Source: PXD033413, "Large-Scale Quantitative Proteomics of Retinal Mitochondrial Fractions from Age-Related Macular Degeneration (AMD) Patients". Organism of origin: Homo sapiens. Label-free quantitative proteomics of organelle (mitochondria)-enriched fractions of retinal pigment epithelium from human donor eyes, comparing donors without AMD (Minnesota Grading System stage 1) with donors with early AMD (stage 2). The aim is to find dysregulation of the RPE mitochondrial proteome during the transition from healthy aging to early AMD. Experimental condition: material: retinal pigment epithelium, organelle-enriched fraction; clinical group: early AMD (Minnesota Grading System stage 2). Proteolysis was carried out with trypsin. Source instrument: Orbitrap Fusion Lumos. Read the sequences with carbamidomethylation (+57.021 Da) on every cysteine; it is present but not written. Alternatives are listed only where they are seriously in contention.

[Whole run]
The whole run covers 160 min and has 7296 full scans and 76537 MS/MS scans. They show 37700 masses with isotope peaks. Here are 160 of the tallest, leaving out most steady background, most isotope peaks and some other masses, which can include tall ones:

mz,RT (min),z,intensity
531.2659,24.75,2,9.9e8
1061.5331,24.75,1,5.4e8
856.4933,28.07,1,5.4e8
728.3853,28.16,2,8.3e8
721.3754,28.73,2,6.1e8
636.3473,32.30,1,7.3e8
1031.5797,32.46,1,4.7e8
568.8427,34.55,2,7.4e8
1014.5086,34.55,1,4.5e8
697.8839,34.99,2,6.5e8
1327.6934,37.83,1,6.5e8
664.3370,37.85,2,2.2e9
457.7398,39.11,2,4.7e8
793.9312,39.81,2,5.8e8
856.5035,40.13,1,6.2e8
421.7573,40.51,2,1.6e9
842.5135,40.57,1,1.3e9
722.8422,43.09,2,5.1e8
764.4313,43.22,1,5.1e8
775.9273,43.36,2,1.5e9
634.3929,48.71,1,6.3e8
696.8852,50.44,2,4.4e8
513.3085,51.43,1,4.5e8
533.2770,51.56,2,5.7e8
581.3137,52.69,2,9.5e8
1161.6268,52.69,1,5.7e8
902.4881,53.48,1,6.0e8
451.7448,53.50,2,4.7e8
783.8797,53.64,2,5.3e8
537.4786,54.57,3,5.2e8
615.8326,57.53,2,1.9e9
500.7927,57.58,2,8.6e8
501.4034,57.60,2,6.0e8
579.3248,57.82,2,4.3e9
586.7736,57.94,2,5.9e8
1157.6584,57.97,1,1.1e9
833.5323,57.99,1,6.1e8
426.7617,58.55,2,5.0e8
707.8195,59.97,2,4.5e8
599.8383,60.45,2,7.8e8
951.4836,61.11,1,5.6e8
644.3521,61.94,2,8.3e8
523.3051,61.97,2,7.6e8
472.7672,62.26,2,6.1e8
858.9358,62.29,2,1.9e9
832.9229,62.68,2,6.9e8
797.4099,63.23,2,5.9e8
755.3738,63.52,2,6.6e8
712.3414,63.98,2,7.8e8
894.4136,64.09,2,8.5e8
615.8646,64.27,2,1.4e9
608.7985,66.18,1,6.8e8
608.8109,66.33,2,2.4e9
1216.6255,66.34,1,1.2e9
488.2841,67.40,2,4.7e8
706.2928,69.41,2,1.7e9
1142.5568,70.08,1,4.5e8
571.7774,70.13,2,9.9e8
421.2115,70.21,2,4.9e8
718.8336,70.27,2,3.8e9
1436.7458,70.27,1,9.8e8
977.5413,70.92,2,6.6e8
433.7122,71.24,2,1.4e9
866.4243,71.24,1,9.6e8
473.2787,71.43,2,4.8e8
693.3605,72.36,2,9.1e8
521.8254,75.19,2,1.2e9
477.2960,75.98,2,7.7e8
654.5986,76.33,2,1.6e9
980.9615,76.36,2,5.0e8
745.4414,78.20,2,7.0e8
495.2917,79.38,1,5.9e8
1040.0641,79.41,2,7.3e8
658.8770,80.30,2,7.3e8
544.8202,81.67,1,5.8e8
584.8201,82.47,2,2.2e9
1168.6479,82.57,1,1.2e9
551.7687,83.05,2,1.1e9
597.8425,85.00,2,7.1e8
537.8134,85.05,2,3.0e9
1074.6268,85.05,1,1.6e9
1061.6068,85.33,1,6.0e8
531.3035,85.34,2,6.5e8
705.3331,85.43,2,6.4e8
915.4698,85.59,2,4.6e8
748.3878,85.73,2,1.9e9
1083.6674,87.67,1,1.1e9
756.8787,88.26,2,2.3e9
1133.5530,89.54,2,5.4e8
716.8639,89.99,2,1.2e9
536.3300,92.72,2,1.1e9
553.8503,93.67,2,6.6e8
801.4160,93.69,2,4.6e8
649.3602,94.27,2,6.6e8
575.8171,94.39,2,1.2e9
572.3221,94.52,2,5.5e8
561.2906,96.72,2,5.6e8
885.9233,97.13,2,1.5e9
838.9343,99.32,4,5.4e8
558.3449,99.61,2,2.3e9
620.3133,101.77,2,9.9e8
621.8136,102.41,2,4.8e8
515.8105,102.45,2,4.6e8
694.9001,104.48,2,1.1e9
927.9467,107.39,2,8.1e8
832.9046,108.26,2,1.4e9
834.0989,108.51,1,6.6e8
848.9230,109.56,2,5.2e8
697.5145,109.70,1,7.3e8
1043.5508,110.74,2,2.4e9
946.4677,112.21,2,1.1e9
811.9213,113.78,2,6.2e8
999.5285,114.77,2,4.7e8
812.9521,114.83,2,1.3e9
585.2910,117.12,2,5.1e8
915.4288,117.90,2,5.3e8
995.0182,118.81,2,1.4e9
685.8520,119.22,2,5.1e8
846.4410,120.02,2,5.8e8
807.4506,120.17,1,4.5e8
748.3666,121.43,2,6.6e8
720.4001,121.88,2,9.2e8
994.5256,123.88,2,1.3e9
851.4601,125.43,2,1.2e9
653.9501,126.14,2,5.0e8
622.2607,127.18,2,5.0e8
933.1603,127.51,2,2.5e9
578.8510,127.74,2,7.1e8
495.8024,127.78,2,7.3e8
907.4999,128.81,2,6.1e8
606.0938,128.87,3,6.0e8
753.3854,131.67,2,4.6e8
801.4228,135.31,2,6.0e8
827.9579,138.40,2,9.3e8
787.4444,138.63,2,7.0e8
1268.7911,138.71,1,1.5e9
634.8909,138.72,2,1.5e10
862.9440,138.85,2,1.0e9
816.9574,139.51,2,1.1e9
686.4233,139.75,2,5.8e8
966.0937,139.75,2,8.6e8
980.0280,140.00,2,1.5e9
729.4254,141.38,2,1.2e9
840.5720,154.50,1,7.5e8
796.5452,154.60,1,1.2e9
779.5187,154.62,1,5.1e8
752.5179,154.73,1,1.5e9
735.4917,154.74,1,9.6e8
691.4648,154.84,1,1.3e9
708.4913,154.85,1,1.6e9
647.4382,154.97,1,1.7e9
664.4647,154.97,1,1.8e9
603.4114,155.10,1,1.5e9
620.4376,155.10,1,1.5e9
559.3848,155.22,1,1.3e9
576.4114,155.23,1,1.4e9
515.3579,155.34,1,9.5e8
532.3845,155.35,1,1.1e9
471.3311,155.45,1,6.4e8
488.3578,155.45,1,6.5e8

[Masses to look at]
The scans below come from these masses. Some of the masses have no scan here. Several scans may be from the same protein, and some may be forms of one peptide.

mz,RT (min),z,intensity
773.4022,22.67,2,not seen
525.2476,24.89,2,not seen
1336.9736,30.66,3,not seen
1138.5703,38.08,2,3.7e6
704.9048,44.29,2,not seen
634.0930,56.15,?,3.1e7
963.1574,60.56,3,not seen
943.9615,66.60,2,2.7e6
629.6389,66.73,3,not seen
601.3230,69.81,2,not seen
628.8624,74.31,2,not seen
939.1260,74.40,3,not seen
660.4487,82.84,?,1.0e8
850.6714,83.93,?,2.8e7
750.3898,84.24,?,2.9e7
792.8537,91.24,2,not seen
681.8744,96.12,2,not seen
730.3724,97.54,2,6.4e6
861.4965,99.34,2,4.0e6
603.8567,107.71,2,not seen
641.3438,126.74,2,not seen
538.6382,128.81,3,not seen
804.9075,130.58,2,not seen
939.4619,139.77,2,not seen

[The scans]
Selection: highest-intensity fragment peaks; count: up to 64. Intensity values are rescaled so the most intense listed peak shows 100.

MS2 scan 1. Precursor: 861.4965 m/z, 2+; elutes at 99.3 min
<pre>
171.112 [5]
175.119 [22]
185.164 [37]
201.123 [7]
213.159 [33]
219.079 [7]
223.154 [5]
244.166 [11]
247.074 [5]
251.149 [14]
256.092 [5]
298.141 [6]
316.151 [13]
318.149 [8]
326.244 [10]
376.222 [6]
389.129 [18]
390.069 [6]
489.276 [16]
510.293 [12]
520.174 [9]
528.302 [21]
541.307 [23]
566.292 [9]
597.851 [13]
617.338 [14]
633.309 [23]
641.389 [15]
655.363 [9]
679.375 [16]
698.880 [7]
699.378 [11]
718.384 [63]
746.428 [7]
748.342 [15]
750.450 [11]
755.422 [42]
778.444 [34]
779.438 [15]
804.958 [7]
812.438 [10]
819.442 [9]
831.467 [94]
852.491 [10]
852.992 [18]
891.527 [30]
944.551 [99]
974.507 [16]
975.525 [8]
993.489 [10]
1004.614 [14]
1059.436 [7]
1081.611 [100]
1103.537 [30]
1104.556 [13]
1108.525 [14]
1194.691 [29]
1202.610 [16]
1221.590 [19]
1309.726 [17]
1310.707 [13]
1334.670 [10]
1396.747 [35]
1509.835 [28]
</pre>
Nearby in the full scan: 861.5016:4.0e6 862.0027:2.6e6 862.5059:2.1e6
Candidate: LVLSDLHLLTQSQVR
Confidence: secure
Source protein: Neural cell adhesion molecule L1 (L1CAM, P32004)
Fragment matches: [(175.119, "y1"), (489.276, "y4"), (617.338, "y5"), (718.384, "y6"), (831.467, "y7"), (944.551, "y8"), (1081.611, "y9"), (541.307, "y9^2+"), (1194.691, "y10"), (597.851, "y10^2+"), (1309.726, "y11"), (655.363, "y11^2+"), (1396.747, "y12"), (698.880, "y12^2+"), (1509.835, "y13"), (755.422, "y13^2+"), (804.958, "y14^2+"), (213.159, "b2"), (326.244, "b3"), (528.302, "b5"), (641.389, "b6"), (778.444, "b7"), (891.527, "b8"), (1004.614, "b9"), (510.293, "b5-H2O"), (185.164, "a2"), (750.450, "a7"), (852.491, "prec-H2O^2+"), (852.992, "prec-NH3^2+"), (201.123, "internal LS"), (223.154, "internal LH-CO"), (251.149, "internal LH"), (298.141, "internal LSD-H2O"), (316.151, "internal LSD"), (699.378, "y12^2+ isotope")]
Another precursor seems to contribute: DSADMVELLDGYTHR (2+), giving b4 389.129, b5 520.174, y5 633.309, y8 974.507, y10 1202.610

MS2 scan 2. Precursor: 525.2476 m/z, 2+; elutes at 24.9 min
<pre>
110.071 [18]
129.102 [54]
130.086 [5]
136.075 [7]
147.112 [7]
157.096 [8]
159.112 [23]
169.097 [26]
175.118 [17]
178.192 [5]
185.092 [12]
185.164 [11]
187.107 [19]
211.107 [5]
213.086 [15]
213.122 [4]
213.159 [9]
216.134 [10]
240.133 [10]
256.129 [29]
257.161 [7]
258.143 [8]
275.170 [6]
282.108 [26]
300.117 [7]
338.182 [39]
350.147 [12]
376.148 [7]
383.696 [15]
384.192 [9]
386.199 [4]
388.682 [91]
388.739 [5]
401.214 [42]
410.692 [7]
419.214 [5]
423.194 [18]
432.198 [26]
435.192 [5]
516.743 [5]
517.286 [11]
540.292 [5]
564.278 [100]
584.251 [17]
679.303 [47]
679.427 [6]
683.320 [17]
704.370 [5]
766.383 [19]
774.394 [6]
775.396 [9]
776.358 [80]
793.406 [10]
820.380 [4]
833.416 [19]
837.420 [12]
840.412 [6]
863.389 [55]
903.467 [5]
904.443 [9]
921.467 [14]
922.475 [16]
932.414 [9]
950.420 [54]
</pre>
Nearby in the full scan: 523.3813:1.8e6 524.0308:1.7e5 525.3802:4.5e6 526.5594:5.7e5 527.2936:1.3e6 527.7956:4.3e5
Candidate: VSSPDYPER
Confidence: secure
Source protein: 6-phosphofructo-2-kinase/fructose-2,6-bisphosphatase 2 (PFKFB2, O60825)
Fragment matches: [(175.118, "y1"), (401.214, "y3"), (564.278, "y4"), (679.303, "y5"), (776.358, "y6"), (388.682, "y6^2+"), (863.389, "y7"), (432.198, "y7^2+"), (950.420, "y8"), (187.107, "b2"), (384.192, "y3-NH3"), (423.194, "y7-H2O^2+"), (932.414, "y8-H2O"), (169.097, "b2-H2O"), (256.129, "b3-H2O"), (159.112, "a2"), (157.096, "internal SP-CO"), (185.092, "internal SP"), (213.086, "internal PD"), (282.108, "internal SPD-H2O"), (300.117, "internal SPD"), (376.148, "internal PDY"), (136.075, "imm. Y")]

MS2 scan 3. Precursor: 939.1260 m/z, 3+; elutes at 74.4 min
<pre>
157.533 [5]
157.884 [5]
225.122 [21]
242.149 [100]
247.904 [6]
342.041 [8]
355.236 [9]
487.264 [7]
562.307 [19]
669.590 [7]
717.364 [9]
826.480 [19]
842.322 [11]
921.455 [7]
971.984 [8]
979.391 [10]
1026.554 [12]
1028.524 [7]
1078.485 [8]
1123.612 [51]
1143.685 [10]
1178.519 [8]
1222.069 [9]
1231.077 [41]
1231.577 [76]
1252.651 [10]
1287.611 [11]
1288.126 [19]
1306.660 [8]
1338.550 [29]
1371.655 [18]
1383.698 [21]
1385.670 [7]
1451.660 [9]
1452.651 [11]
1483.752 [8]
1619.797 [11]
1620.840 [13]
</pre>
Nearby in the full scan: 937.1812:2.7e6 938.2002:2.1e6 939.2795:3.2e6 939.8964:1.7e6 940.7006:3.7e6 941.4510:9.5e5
Candidate: IQIPEEYEGHHVMEPPVITEQSPR
Confidence: probable
Source protein: Neural cell adhesion molecule L1 (L1CAM, P32004)
Fragment matches: [(487.264, "y4"), (717.364, "y6"), (1026.554, "y9"), (1123.612, "y10"), (562.307, "y10^2+"), (1252.651, "y11"), (1383.698, "y12"), (1619.797, "y14"), (971.984, "y17^2+"), (1231.077, "y21^2+"), (1287.611, "y22^2+"), (242.149, "b2"), (355.236, "b3"), (1222.069, "y21-H2O^2+"), (225.122, "b2-NH3"), (1231.577, "y21^2+ isotope")]

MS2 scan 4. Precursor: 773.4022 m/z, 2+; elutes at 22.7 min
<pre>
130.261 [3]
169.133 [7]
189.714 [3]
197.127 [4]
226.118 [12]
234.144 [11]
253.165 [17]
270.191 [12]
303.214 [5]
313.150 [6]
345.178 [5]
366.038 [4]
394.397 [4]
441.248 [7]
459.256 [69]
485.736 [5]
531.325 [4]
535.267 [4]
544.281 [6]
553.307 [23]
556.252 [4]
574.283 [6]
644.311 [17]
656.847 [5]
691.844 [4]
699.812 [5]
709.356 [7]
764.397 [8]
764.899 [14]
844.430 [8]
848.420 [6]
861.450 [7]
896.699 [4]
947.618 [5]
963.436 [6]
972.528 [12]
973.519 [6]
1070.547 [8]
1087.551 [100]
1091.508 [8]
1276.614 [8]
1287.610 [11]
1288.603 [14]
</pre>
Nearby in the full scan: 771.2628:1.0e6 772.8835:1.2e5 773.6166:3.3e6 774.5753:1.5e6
Candidate: IRPADQYKDPQSK
Confidence: secure
Source protein: Unconventional myosin-VI (MYO6, Q9UM54)
Fragment matches: [(234.144, "y2"), (459.256, "y4"), (574.283, "y5"), (1276.614, "y11"), (270.191, "b2"), (553.307, "b5"), (844.430, "b7"), (972.528, "b8"), (1087.551, "b9"), (544.281, "b9^2+"), (345.178, "y3-NH3"), (441.248, "y4-H2O"), (848.420, "y7-NH3"), (1091.508, "y9-NH3"), (253.165, "b2-NH3"), (535.267, "b9-H2O^2+"), (691.844, "b12-NH3^2+"), (764.397, "prec-H2O^2+"), (764.899, "prec-NH3^2+"), (226.118, "internal PQ"), (313.150, "internal PQS")]

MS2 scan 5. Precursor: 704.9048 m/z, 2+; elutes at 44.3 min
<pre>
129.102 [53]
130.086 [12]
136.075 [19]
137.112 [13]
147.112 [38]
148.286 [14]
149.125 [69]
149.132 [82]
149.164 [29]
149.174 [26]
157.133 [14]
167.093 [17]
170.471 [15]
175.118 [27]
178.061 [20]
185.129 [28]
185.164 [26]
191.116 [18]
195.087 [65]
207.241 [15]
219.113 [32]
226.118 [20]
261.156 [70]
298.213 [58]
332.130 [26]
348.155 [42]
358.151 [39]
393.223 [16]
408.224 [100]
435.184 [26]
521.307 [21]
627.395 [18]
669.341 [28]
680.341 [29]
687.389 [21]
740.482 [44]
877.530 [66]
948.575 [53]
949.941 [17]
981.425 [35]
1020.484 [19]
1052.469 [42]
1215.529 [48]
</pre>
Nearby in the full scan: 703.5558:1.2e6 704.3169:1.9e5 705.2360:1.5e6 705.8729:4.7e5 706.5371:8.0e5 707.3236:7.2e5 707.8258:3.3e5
Candidate: FAELAHLVRPQK
Confidence: secure
Source protein: Huntingtin (HTT, P42858)
Fragment matches: [(147.112, "y1"), (627.395, "y5"), (740.482, "y6"), (877.530, "y7"), (948.575, "y8"), (219.113, "b2"), (348.155, "b3"), (669.341, "b6"), (129.102, "y1-H2O"), (130.086, "y1-NH3"), (191.116, "a2")]

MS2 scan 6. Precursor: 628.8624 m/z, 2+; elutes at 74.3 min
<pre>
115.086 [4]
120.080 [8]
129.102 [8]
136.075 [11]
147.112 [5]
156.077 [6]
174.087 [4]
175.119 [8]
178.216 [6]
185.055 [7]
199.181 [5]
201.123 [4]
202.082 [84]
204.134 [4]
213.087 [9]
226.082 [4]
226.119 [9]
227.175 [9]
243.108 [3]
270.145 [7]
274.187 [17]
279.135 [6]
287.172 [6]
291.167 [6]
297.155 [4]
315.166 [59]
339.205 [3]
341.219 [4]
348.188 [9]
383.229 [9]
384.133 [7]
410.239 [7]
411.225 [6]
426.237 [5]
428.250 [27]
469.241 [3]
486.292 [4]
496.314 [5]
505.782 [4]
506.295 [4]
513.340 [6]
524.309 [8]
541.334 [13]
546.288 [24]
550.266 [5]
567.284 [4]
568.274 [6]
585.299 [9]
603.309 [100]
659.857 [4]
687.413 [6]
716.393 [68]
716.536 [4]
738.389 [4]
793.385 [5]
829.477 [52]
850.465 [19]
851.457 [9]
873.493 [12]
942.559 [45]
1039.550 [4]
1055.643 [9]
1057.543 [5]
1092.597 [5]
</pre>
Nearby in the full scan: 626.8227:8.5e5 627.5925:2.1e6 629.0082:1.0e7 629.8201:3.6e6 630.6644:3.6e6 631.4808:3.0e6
Candidate: SNILLLGPTGSGK
Confidence: secure
Source protein: ATP-dependent clpX-like chaperone, mitochondrial (CLPX, O76031)
Fragment matches: [(147.112, "y1"), (204.134, "y2"), (291.167, "y3"), (348.188, "y4"), (546.288, "y6"), (603.309, "y7"), (716.393, "y8"), (829.477, "y9"), (942.559, "y10"), (1055.643, "y11"), (202.082, "b2"), (315.166, "b3"), (428.250, "b4"), (541.334, "b5"), (129.102, "y1-H2O"), (585.299, "y7-H2O"), (185.055, "b2-NH3"), (297.155, "b3-H2O"), (410.239, "b4-H2O"), (411.225, "b4-NH3"), (524.309, "b5-NH3"), (1092.597, "b12-H2O"), (174.087, "a2"), (287.172, "a3"), (513.340, "a5"), (199.181, "internal IL-CO"), (227.175, "internal IL"), (341.219, "internal NIL")]

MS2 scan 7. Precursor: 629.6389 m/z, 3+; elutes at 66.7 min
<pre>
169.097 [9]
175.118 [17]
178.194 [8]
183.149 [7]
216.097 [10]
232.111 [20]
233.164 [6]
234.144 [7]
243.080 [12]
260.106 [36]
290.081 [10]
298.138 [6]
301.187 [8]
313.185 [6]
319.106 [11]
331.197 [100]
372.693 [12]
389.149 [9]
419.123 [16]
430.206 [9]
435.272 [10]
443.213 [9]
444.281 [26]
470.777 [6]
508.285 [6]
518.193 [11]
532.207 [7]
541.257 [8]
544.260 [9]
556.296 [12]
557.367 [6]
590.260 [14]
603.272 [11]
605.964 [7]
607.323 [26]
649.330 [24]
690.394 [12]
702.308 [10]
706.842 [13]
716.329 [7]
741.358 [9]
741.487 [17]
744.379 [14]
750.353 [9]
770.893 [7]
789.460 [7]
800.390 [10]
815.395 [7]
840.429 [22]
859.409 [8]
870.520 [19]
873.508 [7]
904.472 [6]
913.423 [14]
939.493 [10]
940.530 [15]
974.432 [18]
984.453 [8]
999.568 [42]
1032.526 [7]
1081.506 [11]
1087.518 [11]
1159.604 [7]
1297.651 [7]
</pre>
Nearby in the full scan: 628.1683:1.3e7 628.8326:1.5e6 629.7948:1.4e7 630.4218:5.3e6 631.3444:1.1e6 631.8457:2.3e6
Candidate: AGSMKDPLLDDHGDFIR
Confidence: secure
Source protein: Unconventional myosin-VI (MYO6, Q9UM54)
Fragment matches: [(175.118, "y1"), (435.272, "y3"), (607.323, "y5"), (744.379, "y6"), (372.693, "y6^2+"), (859.409, "y7"), (430.206, "y7^2+"), (974.432, "y8"), (1087.518, "y9"), (544.260, "y9^2+"), (1297.651, "y11"), (649.330, "y11^2+"), (706.842, "y12^2+"), (770.893, "y13^2+"), (605.964, "y16^3+"), (216.097, "b3"), (590.260, "b6"), (800.390, "b8")]

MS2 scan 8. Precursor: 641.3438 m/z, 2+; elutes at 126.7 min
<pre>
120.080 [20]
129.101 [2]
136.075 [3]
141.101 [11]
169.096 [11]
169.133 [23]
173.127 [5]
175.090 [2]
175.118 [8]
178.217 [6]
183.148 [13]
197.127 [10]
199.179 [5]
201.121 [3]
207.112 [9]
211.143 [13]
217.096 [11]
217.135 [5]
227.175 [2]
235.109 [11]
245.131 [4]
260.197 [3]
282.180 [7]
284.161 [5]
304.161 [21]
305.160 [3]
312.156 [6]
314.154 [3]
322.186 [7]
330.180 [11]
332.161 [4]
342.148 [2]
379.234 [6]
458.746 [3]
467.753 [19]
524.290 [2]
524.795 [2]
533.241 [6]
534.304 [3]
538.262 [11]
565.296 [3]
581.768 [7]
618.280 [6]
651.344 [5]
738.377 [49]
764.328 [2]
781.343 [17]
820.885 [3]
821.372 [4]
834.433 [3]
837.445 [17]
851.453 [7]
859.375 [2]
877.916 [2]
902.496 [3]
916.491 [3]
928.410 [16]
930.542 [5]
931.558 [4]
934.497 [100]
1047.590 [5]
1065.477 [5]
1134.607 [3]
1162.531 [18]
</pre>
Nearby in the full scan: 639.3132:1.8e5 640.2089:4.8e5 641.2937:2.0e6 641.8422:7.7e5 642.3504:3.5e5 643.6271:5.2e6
Candidate: FSLPVSLSEFR
Confidence: secure
Source protein: GATOR1 complex protein NPRL3 (NPRL3, Q12980)
Fragment matches: [(175.118, "y1"), (322.186, "y2"), (538.262, "y4"), (651.344, "y5"), (738.377, "y6"), (837.445, "y7"), (934.497, "y8"), (467.753, "y8^2+"), (1047.590, "y9"), (524.290, "y9^2+"), (1134.607, "y10"), (235.109, "b2"), (305.160, "y2-NH3"), (916.491, "y8-H2O"), (458.746, "y8-H2O^2+"), (217.096, "b2-H2O"), (330.180, "b3-H2O"), (207.112, "a2"), (169.133, "internal PV-CO"), (173.127, "internal SL-CO"), (183.148, "internal LP-CO"), (197.127, "internal PV"), (201.121, "internal SL"), (211.143, "internal LP"), (284.161, "internal PVS"), (120.080, "imm. F"), (524.795, "y9^2+ isotope")]

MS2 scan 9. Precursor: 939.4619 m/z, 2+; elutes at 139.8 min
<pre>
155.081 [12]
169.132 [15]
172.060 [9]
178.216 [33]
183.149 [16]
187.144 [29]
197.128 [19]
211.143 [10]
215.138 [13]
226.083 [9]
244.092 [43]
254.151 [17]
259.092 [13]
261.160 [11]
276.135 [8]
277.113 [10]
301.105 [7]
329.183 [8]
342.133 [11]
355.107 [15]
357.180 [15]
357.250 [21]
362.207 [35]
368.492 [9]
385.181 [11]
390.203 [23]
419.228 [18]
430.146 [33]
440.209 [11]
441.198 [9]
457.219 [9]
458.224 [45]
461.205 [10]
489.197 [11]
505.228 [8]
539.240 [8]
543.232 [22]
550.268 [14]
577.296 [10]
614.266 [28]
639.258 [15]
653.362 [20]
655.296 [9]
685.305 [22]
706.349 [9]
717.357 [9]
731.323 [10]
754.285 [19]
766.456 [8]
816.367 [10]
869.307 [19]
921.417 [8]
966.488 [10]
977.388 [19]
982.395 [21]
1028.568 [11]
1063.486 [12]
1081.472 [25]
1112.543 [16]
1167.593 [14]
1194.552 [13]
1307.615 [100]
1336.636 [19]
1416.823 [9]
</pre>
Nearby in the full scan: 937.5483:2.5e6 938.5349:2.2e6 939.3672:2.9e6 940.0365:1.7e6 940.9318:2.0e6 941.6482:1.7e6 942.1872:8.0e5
Candidate: TLQDIPEDFLEMDLAK
Confidence: probable
Source protein: Monocarboxylate transporter 7 (SLC16A6, O15403)
Fragment matches: [(577.296, "y5"), (706.349, "y6"), (966.488, "y8"), (1307.615, "y11"), (215.138, "b2"), (458.224, "b4"), (197.128, "b2-H2O"), (440.209, "b4-H2O"), (441.198, "b4-NH3"), (187.144, "a2"), (390.203, "internal FLE"), (489.197, "internal PEDF"), (505.228, "internal EDFL"), (731.323, "internal PEDFLE")]

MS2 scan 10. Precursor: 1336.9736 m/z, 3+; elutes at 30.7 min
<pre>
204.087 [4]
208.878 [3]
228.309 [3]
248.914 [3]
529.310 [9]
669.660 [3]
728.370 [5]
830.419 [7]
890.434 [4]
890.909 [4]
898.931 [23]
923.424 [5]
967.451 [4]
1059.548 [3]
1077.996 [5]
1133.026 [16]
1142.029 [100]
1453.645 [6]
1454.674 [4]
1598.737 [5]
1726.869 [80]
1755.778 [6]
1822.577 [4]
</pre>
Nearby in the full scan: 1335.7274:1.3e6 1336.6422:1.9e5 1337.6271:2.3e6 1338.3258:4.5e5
Candidate: ELQSEMEVMAPDPSLPVGMIQKDQTDKPPTGNFNHK
Confidence: uncertain
Source protein: Leiomodin-3 (LMOD3, Q0VAK6), if the peptide is right
Fragment matches: [(1598.737, "y14"), (1726.869, "y15")]

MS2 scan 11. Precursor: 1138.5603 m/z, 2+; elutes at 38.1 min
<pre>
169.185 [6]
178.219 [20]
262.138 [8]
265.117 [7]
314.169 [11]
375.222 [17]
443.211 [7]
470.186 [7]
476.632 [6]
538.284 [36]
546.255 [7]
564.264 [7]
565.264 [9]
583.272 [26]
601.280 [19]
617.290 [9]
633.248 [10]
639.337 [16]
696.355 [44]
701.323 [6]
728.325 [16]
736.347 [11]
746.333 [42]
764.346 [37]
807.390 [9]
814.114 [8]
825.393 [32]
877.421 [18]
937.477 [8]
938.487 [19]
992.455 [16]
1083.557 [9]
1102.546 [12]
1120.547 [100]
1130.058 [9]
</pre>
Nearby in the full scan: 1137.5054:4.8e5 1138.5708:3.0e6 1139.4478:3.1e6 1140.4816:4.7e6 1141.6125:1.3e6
Candidate: not identified

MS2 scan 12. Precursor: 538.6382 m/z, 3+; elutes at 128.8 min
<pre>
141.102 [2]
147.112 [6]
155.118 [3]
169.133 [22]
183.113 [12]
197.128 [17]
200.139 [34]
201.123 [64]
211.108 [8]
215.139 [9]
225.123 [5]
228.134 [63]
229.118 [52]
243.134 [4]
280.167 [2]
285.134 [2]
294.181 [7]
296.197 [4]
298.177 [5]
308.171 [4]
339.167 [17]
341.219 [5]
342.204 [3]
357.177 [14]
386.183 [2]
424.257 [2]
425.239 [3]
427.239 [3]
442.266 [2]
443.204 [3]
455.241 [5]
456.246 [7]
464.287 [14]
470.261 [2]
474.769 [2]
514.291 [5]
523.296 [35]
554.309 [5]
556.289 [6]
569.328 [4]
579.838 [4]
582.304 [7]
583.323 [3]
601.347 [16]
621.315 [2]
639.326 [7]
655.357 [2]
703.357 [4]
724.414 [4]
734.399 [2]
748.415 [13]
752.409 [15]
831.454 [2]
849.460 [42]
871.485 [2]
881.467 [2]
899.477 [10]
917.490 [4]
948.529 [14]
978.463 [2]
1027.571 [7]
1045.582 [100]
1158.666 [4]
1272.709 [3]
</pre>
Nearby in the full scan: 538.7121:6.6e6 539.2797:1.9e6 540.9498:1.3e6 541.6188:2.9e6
Candidate: unknown

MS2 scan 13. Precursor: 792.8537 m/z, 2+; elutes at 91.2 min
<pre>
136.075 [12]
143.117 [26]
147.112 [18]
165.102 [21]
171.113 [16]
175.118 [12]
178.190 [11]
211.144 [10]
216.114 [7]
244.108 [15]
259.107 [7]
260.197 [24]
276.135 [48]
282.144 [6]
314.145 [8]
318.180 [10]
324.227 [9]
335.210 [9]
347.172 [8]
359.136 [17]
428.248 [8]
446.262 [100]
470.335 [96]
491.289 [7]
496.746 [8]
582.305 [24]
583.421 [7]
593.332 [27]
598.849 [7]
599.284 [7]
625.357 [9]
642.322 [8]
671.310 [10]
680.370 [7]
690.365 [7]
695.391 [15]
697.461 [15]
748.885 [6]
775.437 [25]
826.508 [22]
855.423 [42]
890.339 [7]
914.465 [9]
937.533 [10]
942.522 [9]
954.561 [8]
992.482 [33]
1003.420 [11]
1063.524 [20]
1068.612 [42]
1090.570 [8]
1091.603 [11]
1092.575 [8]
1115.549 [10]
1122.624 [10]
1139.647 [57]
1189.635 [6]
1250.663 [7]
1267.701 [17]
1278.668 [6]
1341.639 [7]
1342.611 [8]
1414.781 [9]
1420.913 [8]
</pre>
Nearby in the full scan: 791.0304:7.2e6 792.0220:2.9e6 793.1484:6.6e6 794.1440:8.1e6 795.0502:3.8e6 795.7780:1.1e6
Candidate: GWDYAHCLPYFR
Confidence: secure
Source protein: Choline dehydrogenase, mitochondrial (CHDH, Q8NE62)
Fragment matches: [(175.118, "y1"), (582.305, "y4"), (695.391, "y5"), (855.423, "y6"), (992.482, "y7"), (496.746, "y7^2+"), (1063.524, "y8"), (671.310, "y10^2+"), (244.108, "b2"), (359.136, "b3"), (890.339, "b7"), (1003.420, "b8"), (216.114, "a2"), (136.075, "imm. Y")]

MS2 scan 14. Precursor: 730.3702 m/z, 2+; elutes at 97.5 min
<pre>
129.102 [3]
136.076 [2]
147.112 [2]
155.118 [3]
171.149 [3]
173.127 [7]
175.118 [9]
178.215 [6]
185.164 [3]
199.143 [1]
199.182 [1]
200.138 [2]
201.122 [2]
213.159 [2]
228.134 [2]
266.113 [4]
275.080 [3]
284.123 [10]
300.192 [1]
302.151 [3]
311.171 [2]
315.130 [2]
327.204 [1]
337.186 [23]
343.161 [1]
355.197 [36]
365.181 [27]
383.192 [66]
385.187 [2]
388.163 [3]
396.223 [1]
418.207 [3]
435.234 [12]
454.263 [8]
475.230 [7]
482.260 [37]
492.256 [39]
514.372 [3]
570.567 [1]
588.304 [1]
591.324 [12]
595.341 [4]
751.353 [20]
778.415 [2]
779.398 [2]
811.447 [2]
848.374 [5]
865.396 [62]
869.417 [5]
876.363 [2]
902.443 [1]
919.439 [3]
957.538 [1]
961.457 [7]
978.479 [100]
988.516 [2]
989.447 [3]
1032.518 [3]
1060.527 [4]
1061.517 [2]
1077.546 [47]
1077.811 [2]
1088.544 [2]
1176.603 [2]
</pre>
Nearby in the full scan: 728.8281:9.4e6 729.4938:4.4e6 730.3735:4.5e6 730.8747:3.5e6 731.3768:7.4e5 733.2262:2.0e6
Candidate: (pyro)-QATVVLNCVGPYR
Confidence: secure
Source protein: Saccharopine dehydrogenase-like oxidoreductase (SCCPDH, Q8NBX0)
Fragment matches: [(175.118, "y1"), (435.234, "y3"), (492.256, "y4"), (591.324, "y5"), (751.353, "y6"), (865.396, "y7"), (978.479, "y8"), (1077.546, "y9"), (284.123, "b3"), (383.192, "b4"), (482.260, "b5"), (595.341, "b6"), (869.417, "b8"), (418.207, "y3-NH3"), (475.230, "y4-NH3"), (848.374, "y7-NH3"), (961.457, "y8-NH3"), (1060.527, "y9-NH3"), (266.113, "b3-H2O"), (365.181, "b4-H2O"), (355.197, "a4"), (454.263, "a5"), (171.149, "internal VV-CO"), (173.127, "internal TV-CO"), (185.164, "internal VL-CO"), (199.143, "internal VV"), (200.138, "internal LN-CO"), (201.122, "internal TV"), (213.159, "internal VL"), (228.134, "internal LN"), (275.080, "internal NC"), (300.192, "internal TVV"), (327.204, "internal VLN"), (388.163, "internal LNC"), (136.076, "imm. Y")]

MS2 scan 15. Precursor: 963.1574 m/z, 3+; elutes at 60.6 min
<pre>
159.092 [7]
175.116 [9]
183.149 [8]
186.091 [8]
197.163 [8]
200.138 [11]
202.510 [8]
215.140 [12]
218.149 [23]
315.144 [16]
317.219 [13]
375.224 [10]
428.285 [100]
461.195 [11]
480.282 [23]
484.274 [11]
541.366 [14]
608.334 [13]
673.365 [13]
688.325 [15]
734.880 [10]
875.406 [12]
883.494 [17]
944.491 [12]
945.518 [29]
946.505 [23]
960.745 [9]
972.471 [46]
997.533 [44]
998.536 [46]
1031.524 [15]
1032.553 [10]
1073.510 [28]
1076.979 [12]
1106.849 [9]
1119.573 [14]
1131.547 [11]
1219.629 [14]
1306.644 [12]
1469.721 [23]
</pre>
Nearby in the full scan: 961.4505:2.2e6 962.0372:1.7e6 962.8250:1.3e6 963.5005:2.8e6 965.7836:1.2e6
Candidate: LTSTNRPINPSTGELSTSSSSNDIPIAK
Confidence: probable
Source protein: Colorectal mutant cancer protein (MCC, P23508)
Fragment matches: [(218.149, "y2"), (428.285, "y4"), (541.366, "y5"), (944.491, "y9"), (1031.524, "y10"), (1219.629, "y12"), (1306.644, "y13"), (215.140, "b2"), (673.365, "b6"), (883.494, "b8"), (997.533, "b9"), (734.880, "b14^2+"), (972.471, "b19^2+"), (200.138, "y2-H2O"), (998.536, "b9 isotope")]

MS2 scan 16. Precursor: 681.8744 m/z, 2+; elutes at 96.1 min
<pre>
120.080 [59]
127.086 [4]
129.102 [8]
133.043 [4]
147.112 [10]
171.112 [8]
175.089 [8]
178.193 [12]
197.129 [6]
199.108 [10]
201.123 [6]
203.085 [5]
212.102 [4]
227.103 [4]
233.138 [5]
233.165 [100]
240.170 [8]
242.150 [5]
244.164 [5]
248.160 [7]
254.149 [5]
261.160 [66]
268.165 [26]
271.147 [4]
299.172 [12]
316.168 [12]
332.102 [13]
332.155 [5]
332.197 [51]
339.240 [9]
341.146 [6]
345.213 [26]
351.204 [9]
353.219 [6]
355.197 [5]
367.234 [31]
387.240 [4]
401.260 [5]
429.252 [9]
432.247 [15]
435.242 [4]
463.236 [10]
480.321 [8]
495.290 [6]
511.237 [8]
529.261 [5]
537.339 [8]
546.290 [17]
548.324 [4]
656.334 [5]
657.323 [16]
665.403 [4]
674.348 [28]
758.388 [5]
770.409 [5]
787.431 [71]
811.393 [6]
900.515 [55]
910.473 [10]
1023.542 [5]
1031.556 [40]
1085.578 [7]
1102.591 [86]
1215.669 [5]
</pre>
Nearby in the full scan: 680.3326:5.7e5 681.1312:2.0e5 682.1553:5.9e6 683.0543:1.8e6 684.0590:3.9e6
Candidate: FLAMLLQNSPTK
Confidence: secure
Source protein: Ectonucleoside triphosphate diphosphohydrolase 3 (ENTPD3, O75355)
Fragment matches: [(147.112, "y1"), (248.160, "y2"), (345.213, "y3"), (432.247, "y4"), (546.290, "y5"), (674.348, "y6"), (787.431, "y7"), (900.515, "y8"), (1031.556, "y9"), (1102.591, "y10"), (1215.669, "y11"), (261.160, "b2"), (332.197, "b3"), (463.236, "b4"), (129.102, "y1-H2O"), (529.261, "y5-NH3"), (656.334, "y6-H2O"), (657.323, "y6-NH3"), (770.409, "y7-NH3"), (233.165, "a2"), (435.242, "a4"), (171.112, "internal PT-CO"), (175.089, "internal AM-CO"), (199.108, "internal PT"), (203.085, "internal AM"), (242.150, "internal LQ"), (316.168, "internal LAM"), (429.252, "internal LAML"), (120.080, "imm. F")]

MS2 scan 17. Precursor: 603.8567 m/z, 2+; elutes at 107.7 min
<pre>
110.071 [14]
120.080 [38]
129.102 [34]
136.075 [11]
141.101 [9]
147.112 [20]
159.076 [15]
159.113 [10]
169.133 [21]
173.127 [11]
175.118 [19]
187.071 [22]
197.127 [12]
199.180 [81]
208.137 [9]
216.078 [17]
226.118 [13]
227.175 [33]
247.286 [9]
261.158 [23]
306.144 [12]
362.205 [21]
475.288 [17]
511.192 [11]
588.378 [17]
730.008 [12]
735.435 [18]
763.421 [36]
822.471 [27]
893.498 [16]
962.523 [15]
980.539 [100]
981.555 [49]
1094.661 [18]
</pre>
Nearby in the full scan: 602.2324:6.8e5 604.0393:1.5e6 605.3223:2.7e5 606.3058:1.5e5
Candidate: LLSASFLLTGGK
Confidence: secure
Source protein: Huntingtin (HTT, P42858)
Fragment matches: [(147.112, "y1"), (261.158, "y3"), (362.205, "y4"), (475.288, "y5"), (588.378, "y6"), (735.435, "y7"), (822.471, "y8"), (893.498, "y9"), (980.539, "y10"), (227.175, "b2"), (129.102, "y1-H2O"), (962.523, "y10-H2O"), (199.180, "a2"), (159.076, "internal SA"), (306.144, "internal ASF"), (120.080, "imm. F")]

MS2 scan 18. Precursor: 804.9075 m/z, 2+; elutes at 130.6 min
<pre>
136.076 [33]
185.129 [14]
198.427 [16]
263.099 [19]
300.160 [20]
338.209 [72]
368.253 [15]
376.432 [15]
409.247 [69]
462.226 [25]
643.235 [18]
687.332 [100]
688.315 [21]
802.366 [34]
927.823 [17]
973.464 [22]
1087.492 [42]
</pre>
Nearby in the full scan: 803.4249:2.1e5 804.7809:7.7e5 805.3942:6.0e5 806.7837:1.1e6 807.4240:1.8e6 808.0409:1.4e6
Candidate: (pyro)-QLLALDAVDPQGEEK
Confidence: probable
Source protein: BAG family molecular chaperone regulator 5 (BAG5, Q9UL15)
Fragment matches: [(462.226, "y4"), (687.332, "y6"), (802.366, "y7"), (1087.492, "y10"), (338.209, "b3"), (409.247, "b4"), (185.129, "internal LA")]

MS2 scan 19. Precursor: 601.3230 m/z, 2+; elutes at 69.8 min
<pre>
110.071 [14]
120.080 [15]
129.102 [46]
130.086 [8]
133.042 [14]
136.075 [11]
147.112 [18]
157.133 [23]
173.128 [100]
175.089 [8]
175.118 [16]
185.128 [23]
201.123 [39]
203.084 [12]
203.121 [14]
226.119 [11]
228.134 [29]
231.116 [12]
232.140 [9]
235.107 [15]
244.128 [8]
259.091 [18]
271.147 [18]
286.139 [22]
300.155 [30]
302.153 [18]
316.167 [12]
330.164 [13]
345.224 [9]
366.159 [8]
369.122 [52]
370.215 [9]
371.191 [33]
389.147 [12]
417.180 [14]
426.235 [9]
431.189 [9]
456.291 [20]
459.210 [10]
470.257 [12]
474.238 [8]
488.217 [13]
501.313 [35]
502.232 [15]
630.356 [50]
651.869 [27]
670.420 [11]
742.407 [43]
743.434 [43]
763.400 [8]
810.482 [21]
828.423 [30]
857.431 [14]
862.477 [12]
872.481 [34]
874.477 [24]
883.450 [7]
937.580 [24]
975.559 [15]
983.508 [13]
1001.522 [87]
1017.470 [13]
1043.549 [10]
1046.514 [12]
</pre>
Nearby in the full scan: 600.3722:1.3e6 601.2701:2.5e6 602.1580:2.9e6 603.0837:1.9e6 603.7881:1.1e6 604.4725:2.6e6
Candidate: TVEEIEGVLGR
Confidence: secure
Source protein: Colorectal mutant cancer protein (MCC, P23508)
Fragment matches: [(175.118, "y1"), (232.140, "y2"), (345.224, "y3"), (501.313, "y5"), (630.356, "y6"), (743.434, "y7"), (872.481, "y8"), (1001.522, "y9"), (201.123, "b2"), (330.164, "b3"), (459.210, "b4"), (857.431, "b8"), (983.508, "y9-H2O"), (173.128, "a2"), (286.139, "internal EGV"), (300.155, "internal IEG")]

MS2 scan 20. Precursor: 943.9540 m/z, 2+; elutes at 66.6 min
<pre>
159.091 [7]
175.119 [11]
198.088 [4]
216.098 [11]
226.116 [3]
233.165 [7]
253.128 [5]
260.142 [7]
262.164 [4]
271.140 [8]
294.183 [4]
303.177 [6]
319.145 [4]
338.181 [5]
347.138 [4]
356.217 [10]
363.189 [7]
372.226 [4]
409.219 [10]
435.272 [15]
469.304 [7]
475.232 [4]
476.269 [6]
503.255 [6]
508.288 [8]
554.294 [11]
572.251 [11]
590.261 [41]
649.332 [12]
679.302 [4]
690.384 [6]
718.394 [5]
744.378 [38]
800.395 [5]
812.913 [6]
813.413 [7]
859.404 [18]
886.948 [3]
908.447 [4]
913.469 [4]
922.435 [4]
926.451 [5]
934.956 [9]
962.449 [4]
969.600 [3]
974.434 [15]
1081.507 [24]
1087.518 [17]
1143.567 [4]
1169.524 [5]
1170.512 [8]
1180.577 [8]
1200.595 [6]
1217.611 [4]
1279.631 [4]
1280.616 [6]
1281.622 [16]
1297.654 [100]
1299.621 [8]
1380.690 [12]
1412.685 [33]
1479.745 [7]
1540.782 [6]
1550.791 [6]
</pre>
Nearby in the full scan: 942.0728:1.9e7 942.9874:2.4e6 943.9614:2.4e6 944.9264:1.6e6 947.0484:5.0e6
The same neutral mass as scan 7, in a different charge state and at about the same time. Recurring here: that scan's y1, y3, y6, y7, y8, y9, y11 and y11^2+.
Candidate: AGSMKDPLLDDHGDFIR
Confidence: secure
Source protein: Unconventional myosin-VI (MYO6, Q9UM54)
Fragment matches: [(175.119, "y1"), (435.272, "y3"), (744.378, "y6"), (859.404, "y7"), (974.434, "y8"), (1087.518, "y9"), (1200.595, "y10"), (1297.654, "y11"), (649.332, "y11^2+"), (1412.685, "y12"), (1540.782, "y13"), (908.447, "y16^2+"), (216.098, "b3"), (347.138, "b4"), (475.232, "b5"), (590.261, "b6"), (800.395, "b8"), (913.469, "b9"), (1279.631, "y11-H2O"), (198.088, "b3-H2O"), (572.251, "b6-H2O"), (319.145, "a4"), (934.956, "prec-H2O^2+"), (260.142, "internal MK")]

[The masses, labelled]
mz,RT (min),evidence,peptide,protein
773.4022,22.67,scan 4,IRPADQYKDPQSK,MYO6
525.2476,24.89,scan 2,VSSPDYPER,PFKFB2
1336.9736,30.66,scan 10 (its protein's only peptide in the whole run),ELQSEMEVMAPDPSLPVGMIQKDQTDKPPTGNFNHK (uncertain),"LMOD3, if the peptide is right (rests on one peptide)"
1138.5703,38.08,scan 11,no label,-
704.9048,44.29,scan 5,FAELAHLVRPQK,HTT
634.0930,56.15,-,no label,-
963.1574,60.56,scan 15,LTSTNRPINPSTGELSTSSSSNDIPIAK,MCC
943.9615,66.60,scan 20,AGSMKDPLLDDHGDFIR,MYO6
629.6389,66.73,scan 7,AGSMKDPLLDDHGDFIR,MYO6
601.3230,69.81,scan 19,TVEEIEGVLGR,MCC
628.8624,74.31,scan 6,SNILLLGPTGSGK,CLPX
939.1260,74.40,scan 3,IQIPEEYEGHHVMEPPVITEQSPR,L1CAM
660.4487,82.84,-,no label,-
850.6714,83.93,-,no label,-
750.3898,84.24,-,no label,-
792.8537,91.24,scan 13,GWDYAHCLPYFR,CHDH
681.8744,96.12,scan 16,FLAMLLQNSPTK,ENTPD3
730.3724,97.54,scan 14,(pyro)-QATVVLNCVGPYR,SCCPDH
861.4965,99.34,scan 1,LVLSDLHLLTQSQVR,L1CAM
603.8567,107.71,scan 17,LLSASFLLTGGK,HTT
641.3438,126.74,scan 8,FSLPVSLSEFR,NPRL3
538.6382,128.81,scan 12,no label,-
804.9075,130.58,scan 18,(pyro)-QLLALDAVDPQGEEK,BAG5
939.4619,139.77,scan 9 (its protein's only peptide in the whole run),TLQDIPEDFLEMDLAK,SLC16A6 (rests on one peptide)

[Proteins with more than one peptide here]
- Scans 1 and 3: 2 peptides of Neural cell adhesion molecule L1 (L1CAM, P32004). These scans cover residues 20-43 and 618-632 of its 1257 residues.
- Scans 4, 7 and 20: 2 peptides of Unconventional myosin-VI (MYO6, Q9UM54). These scans cover residues 303-319 and 1185-1197 of its 1294 residues.
- Scans 5 and 17: 2 peptides of Huntingtin (HTT, P42858). These scans cover residues 190-201 and 687-698 of its 3142 residues.
- Scans 15 and 19: 2 peptides of Colorectal mutant cancer protein (MCC, P23508). These scans cover residues 208-218 and 298-325 of its 829 residues.